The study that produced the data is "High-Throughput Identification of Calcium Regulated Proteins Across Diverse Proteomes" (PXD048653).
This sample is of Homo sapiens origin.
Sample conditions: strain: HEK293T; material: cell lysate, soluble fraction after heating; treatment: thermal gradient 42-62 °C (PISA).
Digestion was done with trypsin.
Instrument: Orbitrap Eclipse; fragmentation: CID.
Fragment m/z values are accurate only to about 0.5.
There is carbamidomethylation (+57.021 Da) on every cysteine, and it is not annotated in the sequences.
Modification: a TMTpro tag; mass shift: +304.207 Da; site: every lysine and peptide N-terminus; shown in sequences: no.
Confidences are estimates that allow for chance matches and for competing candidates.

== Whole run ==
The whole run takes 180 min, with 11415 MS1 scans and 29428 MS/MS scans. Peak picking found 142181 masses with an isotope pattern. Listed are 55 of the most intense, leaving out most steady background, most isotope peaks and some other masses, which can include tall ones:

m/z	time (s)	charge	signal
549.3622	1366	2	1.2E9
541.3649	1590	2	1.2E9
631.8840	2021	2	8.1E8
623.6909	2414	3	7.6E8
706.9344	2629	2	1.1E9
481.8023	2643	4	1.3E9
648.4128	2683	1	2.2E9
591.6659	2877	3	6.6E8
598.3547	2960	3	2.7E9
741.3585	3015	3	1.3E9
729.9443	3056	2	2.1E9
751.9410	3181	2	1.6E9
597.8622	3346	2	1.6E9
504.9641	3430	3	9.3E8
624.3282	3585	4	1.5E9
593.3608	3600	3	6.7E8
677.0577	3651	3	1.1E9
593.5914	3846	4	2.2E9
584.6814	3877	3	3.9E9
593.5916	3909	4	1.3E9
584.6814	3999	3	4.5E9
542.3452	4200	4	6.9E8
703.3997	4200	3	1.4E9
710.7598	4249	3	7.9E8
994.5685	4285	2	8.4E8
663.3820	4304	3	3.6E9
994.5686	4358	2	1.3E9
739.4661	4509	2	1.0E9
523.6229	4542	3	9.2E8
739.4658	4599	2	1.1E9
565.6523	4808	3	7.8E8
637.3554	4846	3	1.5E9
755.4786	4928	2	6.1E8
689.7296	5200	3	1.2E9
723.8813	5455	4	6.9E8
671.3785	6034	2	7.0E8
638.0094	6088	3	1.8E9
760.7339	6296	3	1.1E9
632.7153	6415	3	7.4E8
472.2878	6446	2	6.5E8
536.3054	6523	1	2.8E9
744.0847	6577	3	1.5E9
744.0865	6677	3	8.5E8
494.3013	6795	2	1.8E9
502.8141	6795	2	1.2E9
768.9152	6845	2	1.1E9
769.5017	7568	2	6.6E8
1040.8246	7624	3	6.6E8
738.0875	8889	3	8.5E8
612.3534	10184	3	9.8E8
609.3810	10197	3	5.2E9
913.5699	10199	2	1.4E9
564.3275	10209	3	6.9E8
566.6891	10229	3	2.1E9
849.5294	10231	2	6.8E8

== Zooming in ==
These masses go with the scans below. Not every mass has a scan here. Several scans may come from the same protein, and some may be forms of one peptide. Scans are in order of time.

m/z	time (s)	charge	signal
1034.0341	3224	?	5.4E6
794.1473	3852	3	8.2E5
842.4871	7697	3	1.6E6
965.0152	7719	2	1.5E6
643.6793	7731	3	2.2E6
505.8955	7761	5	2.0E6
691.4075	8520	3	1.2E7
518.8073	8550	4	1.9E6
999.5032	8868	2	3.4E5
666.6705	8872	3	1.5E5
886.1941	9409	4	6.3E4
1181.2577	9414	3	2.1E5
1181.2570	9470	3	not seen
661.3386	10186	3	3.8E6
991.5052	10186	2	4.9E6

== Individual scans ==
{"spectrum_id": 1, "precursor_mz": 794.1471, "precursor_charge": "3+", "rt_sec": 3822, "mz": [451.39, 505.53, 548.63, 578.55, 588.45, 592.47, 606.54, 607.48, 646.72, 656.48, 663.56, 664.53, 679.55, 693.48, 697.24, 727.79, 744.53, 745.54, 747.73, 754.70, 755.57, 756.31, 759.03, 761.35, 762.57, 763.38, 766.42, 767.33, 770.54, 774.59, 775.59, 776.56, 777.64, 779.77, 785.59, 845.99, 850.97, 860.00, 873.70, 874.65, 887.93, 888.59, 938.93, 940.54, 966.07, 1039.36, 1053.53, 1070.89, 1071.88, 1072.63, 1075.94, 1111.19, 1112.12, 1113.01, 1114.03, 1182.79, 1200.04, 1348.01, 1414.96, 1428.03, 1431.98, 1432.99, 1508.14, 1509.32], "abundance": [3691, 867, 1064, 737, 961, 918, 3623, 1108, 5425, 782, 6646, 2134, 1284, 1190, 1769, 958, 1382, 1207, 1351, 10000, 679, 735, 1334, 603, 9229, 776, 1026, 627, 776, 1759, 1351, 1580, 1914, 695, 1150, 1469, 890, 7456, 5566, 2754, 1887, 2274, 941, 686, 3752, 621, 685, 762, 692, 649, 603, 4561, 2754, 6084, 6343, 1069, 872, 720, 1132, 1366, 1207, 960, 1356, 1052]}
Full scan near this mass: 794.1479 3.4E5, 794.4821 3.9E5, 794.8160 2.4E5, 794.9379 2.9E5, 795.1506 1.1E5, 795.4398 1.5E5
Assignments:
451.39 y1
663.56 y3
548.63 y4 2+
1182.79 y5
656.48 y6 2+
1508.14 y8
754.70 y8 2+
938.93 y12 2+
505.53 b2
606.54 b3
774.59 b5
873.70 b6
860.00 b11 2+
697.24 y7-H2O 2+
588.45 b3-H2O
578.55 a3
607.48 b3 iso1
664.53 y3 iso1
874.65 b6 iso1
1509.32 y8 iso1
Sequence: SLTPAVPVESKPDK, 99%
From: Calpastatin (CAST, P20810)

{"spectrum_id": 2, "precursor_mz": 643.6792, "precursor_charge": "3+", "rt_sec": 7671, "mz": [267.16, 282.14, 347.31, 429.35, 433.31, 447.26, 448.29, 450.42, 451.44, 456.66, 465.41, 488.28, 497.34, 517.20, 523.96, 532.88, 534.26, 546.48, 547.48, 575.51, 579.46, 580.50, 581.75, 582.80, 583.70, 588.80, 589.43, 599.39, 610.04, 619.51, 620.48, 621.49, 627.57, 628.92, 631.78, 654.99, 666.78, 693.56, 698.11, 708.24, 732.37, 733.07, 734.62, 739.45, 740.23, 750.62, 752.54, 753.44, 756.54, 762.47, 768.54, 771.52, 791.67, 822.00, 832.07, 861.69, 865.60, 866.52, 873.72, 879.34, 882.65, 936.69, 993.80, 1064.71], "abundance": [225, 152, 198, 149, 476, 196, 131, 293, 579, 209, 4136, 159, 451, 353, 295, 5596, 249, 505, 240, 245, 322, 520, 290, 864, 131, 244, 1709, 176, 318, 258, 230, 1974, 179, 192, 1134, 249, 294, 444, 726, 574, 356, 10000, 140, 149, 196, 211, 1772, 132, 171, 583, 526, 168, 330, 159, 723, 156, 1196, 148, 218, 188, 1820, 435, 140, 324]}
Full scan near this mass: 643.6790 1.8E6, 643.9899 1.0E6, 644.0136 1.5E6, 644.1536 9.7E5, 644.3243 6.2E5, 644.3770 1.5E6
Assignments:
267.16 y2
465.41 y4
621.49 y5
752.54 y6
936.69 y8
546.48 b2
693.56 b3
750.62 b4
589.43 b8 2+
654.99 b9 2+
733.07 b10 2+
832.07 b12 2+
882.65 b13 2+
580.50 b8-H2O 2+
532.88 y9 2+ or b7 2+
865.60 y7 or b5
547.48 b2 iso1
753.44 y6 iso1
Sequence: QIFGDQALMRPTTF, 99%
From: Regulator of MON1-CCZ1 complex (RMC1, Q96DM3)

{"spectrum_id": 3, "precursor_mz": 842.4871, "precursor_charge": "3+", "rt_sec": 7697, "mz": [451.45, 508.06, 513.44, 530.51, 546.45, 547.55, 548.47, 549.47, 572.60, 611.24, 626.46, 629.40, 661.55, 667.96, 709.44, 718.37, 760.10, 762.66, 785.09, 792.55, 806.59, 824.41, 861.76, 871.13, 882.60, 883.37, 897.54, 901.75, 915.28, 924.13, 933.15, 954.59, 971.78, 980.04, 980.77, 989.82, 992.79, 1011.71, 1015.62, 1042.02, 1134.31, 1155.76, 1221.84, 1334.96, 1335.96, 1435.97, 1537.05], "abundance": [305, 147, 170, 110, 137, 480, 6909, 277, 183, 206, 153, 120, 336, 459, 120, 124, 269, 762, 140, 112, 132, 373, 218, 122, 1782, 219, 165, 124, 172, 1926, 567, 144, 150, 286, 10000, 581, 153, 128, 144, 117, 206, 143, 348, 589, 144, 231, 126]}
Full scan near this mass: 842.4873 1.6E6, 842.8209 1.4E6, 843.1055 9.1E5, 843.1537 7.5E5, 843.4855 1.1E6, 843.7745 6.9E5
Assignments:
451.45 y1
548.47 y2
661.55 y3
762.66 y4
861.76 y5
989.82 y6
1011.71 b8
1221.84 b10
1334.96 b11
667.96 b11 2+
1435.97 b12
882.60 b15 2+
933.15 b16 2+
760.10 b13-H2O 2+
924.13 b16-H2O 2+
980.77 b17-H2O 2+
549.47 y2 iso1
1335.96 b11 iso1
Sequence: GSYGDLGGPIITTQVTIPK, 99%
From: Heterogeneous nuclear ribonucleoprotein K (HNRNPK, P61978)

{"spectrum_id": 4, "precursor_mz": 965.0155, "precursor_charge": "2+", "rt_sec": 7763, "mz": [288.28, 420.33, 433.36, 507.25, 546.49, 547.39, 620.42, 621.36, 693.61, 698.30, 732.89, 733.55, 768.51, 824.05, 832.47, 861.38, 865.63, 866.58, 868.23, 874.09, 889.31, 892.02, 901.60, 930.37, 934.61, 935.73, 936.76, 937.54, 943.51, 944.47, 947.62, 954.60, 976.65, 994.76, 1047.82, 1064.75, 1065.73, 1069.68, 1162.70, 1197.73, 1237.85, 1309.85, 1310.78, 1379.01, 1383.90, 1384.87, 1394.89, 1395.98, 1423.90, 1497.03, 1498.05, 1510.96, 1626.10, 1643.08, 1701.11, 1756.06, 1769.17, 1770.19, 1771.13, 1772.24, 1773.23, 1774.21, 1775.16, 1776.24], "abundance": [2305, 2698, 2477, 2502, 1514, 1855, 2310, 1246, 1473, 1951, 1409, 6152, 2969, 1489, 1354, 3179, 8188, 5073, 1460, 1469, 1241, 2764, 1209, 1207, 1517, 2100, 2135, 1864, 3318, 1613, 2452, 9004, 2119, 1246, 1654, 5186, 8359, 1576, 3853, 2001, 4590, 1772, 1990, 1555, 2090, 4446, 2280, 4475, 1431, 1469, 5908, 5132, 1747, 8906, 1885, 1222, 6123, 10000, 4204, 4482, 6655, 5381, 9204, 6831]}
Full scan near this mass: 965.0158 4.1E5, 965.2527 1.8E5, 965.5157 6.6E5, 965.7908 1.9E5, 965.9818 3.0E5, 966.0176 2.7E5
The same neutral mass as scan 2, in a different charge state, but 2 min later. The peaks in common include scan 2's b2, b3 and y8.
Assignments:
936.76 y8
1383.90 y12
1497.03 y13
433.36 b1
546.49 b2
693.61 b3
976.65 b6-NH3
865.63 y7 or b5
1047.82 b7-NH3 or y9-NH3
1064.75 y9 or b7
Sequence: QIFGDQALMRPTTF, 90%
From: Regulator of MON1-CCZ1 complex (RMC1, Q96DM3)

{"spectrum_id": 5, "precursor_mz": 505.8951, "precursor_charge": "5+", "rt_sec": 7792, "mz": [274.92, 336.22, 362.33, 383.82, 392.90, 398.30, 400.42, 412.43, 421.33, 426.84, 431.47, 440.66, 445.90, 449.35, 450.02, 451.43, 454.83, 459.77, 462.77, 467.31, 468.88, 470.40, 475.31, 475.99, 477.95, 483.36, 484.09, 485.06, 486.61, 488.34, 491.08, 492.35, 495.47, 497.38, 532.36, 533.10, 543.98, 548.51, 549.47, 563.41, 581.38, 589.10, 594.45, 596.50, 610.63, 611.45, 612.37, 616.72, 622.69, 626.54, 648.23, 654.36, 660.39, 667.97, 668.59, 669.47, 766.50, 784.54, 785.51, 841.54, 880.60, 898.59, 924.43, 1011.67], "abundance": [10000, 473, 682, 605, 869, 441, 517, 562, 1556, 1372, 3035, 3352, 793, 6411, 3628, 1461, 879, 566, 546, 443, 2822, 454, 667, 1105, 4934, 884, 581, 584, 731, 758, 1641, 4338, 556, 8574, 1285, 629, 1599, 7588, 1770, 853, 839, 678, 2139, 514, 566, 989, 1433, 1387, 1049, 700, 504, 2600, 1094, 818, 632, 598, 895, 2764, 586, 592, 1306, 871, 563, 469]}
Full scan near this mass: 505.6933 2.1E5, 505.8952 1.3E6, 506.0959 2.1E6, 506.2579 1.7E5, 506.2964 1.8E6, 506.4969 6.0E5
Same neutral mass as scan 3, in a different charge state, but 2 min later. The peaks in common include that scan's b8, b11 2+, y1 and y2.
Assignments:
451.43 y1
548.51 y2
274.92 y2 2+
431.47 y5 2+
495.47 y6 2+
596.50 y8 2+
362.33 b1
449.35 b2
612.37 b3
784.54 b5
392.90 b5 2+
477.95 b7 2+
1011.67 b8
611.45 b10 2+
667.97 b11 2+
594.45 b3-H2O
766.50 b5-H2O
421.33 a2
549.47 y2 iso1
785.51 b5 iso1
Sequence: GSYGDLGGPIITTQVTIPK, 99%
From: Heterogeneous nuclear ribonucleoprotein K (HNRNPK, P61978)

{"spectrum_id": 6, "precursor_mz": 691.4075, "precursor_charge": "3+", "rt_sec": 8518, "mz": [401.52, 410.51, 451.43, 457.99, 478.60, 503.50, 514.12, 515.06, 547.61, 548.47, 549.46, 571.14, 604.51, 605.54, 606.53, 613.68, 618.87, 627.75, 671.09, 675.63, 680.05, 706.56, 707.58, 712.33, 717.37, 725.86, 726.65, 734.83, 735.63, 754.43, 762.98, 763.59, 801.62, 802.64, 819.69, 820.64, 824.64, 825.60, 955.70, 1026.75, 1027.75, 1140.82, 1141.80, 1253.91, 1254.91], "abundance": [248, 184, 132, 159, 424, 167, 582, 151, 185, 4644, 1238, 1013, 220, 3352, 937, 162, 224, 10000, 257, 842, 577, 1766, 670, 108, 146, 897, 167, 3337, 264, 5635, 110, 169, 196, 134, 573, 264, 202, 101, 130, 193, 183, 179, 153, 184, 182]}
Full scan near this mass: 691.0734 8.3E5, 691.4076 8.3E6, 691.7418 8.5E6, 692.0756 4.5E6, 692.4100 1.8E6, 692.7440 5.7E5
Assignments:
548.47 y2
605.54 y3
706.56 y4
819.69 y5
604.51 b3
824.64 b5
514.12 b7 2+
571.14 b8 2+
627.75 b9 2+
725.86 b11-H2O 2+ or y11-H2O 2+
734.83 b11 2+ or y11 2+
549.46 y2 iso1
606.53 y3 iso1
707.58 y4 iso1
820.64 y5 iso1
825.60 b5 iso1
Sequence: VVTYGMANLLTGPK, 99%
From: Synaptic vesicle membrane protein VAT-1 homolog (VAT1, Q99536)

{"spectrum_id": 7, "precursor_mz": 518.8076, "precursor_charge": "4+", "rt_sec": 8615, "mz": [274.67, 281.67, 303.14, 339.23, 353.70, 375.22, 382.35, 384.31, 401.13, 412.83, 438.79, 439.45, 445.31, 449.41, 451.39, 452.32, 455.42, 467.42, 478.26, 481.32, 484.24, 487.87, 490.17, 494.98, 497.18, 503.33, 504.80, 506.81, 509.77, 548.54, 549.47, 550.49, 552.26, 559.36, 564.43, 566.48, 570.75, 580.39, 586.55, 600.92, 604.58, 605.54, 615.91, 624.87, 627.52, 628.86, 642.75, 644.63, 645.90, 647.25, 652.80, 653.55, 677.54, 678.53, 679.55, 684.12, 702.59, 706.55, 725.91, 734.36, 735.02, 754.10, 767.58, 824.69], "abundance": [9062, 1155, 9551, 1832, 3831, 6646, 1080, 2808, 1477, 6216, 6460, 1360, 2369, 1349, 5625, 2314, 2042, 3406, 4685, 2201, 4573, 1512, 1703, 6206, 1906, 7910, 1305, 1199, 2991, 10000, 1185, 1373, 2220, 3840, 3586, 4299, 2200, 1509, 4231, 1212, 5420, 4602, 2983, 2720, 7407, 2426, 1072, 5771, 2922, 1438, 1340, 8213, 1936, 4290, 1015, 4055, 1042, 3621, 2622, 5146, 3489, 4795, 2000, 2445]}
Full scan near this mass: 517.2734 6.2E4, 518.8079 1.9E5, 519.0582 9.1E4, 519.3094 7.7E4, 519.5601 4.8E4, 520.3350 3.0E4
Same neutral mass as scan 6, at another charge, but 2 min later. Recurring here: that scan's b3, b5, b9 2+, y2 and y4.
Assignments:
451.39 y1
548.54 y2
706.55 y4
559.36 y8 2+
653.55 y10 2+
503.33 b2
604.58 b3
767.58 b4
824.69 b5
627.52 b9 2+
684.12 b10 2+
452.32 y1 iso1
549.47 y2 iso1
Sequence: VVTYGMANLLTGPK, 99%
From: Synaptic vesicle membrane protein VAT-1 homolog (VAT1, Q99536)

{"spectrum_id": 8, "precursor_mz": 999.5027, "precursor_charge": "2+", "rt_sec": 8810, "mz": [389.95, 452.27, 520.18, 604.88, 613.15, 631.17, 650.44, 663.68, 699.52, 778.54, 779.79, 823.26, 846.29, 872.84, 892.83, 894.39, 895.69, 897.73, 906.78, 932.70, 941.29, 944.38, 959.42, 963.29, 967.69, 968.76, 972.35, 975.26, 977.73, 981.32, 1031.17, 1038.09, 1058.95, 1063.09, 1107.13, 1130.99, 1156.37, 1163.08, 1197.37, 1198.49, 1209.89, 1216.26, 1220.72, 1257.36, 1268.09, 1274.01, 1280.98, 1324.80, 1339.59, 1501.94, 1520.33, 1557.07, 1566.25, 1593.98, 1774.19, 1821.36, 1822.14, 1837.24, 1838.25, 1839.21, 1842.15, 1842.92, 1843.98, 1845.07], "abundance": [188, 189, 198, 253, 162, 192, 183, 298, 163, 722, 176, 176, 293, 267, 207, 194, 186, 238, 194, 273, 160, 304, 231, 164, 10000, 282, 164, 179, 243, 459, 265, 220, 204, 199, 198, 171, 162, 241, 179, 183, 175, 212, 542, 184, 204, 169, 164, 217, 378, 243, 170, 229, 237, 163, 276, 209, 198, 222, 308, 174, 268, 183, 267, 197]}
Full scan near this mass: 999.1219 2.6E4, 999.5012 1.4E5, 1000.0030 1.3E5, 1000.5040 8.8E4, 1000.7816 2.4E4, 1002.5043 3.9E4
Assignments:
1220.72 y9
663.68 b3
778.54 b4
Sequence: QTEDNM(ox)LFYTIFR, 90%
From: Regulator of MON1-CCZ1 complex (RMC1, Q96DM3)

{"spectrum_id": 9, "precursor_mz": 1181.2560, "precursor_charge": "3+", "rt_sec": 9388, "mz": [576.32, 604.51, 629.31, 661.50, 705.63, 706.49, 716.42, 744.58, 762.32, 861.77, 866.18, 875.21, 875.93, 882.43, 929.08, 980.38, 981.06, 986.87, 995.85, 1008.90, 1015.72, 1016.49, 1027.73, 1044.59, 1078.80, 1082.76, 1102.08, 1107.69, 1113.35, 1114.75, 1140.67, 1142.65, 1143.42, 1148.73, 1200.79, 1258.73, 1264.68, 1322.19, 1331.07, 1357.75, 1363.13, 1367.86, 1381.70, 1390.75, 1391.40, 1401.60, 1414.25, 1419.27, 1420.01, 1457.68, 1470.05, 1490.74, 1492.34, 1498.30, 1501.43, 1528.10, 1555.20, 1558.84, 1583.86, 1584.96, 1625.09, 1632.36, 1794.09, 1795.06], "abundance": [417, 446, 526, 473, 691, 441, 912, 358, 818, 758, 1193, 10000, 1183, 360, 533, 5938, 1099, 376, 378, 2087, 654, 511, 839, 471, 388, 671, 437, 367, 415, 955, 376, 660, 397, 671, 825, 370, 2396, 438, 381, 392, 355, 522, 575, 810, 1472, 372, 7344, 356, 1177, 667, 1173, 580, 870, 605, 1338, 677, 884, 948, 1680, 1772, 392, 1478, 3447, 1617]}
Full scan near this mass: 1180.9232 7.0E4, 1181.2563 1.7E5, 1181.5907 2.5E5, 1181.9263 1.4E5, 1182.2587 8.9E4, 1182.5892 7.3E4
Assignments:
629.31 y5
716.42 y6
1015.72 y9
1583.86 y15
1794.09 y17
1200.79 y20 2+
1390.75 y24 2+
1419.27 y25 2+
1470.05 y26 2+
1555.20 y28 2+
604.51 b3
705.63 b4
1027.73 b8
1142.65 b9
875.21 b12 2+
980.38 b14 2+
1008.90 b15 2+
1414.25 b23 2+
1457.68 b24 2+
882.43 y8-H2O
744.58 b5-H2O
1114.75 b17 2+ or a9
1584.96 y15 iso1
1795.06 y17 iso1
Sequence: EGITGPPADSSKPIGPDDAIDALSSDFTC, 99%
From: Calpastatin (CAST, P20810)

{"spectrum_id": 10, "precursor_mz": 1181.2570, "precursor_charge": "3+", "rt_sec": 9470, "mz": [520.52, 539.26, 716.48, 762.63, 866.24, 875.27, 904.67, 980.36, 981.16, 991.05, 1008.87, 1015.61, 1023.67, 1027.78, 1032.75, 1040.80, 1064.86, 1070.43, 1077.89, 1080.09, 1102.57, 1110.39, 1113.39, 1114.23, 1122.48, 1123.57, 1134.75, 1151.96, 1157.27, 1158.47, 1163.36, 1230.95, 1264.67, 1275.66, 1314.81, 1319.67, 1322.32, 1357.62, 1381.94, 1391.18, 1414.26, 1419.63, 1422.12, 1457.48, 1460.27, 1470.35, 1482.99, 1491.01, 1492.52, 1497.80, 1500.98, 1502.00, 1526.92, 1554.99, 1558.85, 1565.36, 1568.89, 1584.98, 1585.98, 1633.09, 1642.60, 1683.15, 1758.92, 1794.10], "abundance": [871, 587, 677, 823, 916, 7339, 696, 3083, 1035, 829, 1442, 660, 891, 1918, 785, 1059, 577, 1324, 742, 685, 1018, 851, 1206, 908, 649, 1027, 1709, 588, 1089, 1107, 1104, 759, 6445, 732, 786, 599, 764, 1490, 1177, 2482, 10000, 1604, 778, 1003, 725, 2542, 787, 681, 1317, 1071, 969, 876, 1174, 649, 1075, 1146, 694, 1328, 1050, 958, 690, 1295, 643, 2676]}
Same precursor as scan 9. Shared peaks include that scan's b14 2+, b15 2+, b24 2+, y6, y9, y17, y25 2+ and y28 2+.
Assignments:
716.48 y6
1015.61 y9
1314.81 y12
1526.92 y14
1794.10 y17
1157.27 y19 2+
1419.63 y25 2+
1554.99 y28 2+
762.63 b5
1027.78 b8
875.27 b12 2+
980.36 b14 2+
1008.87 b15 2+
1264.67 b20 2+
1357.62 b22 2+
1457.48 b24 2+
1500.98 b25 2+
1381.94 y24-H2O 2+
1163.36 b18-H2O 2+
Sequence: EGITGPPADSSKPIGPDDAIDALSSDFTC, 99%
From: Calpastatin (CAST, P20810)

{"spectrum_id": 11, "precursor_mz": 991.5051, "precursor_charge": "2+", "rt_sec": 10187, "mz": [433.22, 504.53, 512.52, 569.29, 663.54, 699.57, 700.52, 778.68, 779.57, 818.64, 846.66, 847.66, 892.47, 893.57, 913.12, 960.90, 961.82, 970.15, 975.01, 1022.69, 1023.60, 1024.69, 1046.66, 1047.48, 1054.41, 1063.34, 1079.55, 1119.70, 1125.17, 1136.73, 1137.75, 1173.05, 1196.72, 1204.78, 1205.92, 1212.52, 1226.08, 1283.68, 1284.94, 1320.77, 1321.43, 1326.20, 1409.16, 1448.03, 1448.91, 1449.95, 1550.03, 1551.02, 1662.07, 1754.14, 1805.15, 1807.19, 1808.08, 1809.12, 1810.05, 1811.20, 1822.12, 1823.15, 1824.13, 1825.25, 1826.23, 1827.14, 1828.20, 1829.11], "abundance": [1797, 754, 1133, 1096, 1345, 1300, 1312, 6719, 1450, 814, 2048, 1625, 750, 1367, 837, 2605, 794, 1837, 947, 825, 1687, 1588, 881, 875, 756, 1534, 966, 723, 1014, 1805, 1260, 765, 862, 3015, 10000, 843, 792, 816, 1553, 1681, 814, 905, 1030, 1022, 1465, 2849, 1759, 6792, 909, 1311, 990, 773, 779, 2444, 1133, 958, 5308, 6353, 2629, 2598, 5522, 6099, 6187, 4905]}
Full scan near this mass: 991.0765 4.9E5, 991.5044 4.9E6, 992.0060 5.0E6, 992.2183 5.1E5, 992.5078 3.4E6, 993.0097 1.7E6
Relative to scan 8, the neutral mass is about 16.00 Da lighter. Recurring here: that scan's b3 and b4. Shifted by that mass: that scan's y9 to 1204.78.
Assignments:
699.57 y5
846.66 y6
1204.78 y9
1448.91 y11
1550.03 y12
433.22 b1
663.54 b3
778.68 b4
892.47 b5
1023.60 b6
1136.73 b7
1283.68 b8
1119.70 b7-NH3
779.57 b4 iso1
1137.75 b7 iso1
Sequence: QTEDNMLFYTIFR, 90%
From: Regulator of MON1-CCZ1 complex (RMC1, Q96DM3)

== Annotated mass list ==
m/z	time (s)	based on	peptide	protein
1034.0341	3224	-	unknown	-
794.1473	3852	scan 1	SLTPAVPVESKPDK	CAST
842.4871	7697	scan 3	GSYGDLGGPIITTQVTIPK	HNRNPK
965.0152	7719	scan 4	QIFGDQALMRPTTF	RMC1
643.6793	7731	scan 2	QIFGDQALMRPTTF	RMC1
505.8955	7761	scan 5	GSYGDLGGPIITTQVTIPK	HNRNPK
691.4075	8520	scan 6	VVTYGMANLLTGPK	VAT1
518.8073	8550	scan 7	VVTYGMANLLTGPK	VAT1
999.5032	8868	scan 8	QTEDNM(ox)LFYTIFR	RMC1
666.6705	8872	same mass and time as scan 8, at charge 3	QTEDNM(ox)LFYTIFR	RMC1
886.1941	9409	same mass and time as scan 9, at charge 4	EGITGPPADSSKPIGPDDAIDALSSDFTC	CAST
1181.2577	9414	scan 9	EGITGPPADSSKPIGPDDAIDALSSDFTC	CAST
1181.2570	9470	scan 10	EGITGPPADSSKPIGPDDAIDALSSDFTC	CAST
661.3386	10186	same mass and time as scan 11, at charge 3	QTEDNMLFYTIFR	RMC1
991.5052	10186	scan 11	QTEDNMLFYTIFR	RMC1

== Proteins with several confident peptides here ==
- Scans 1, 9 and 10: 2 peptides of Calpastatin (CAST, P20810). These scans cover residues 133-146 and 213-241 of its 708 residues.
- Scans 2, 4, 8 and 11: 2 peptides of Regulator of MON1-CCZ1 complex (RMC1, Q96DM3). These scans cover residues 602-614 and 644-657 of its 657 residues.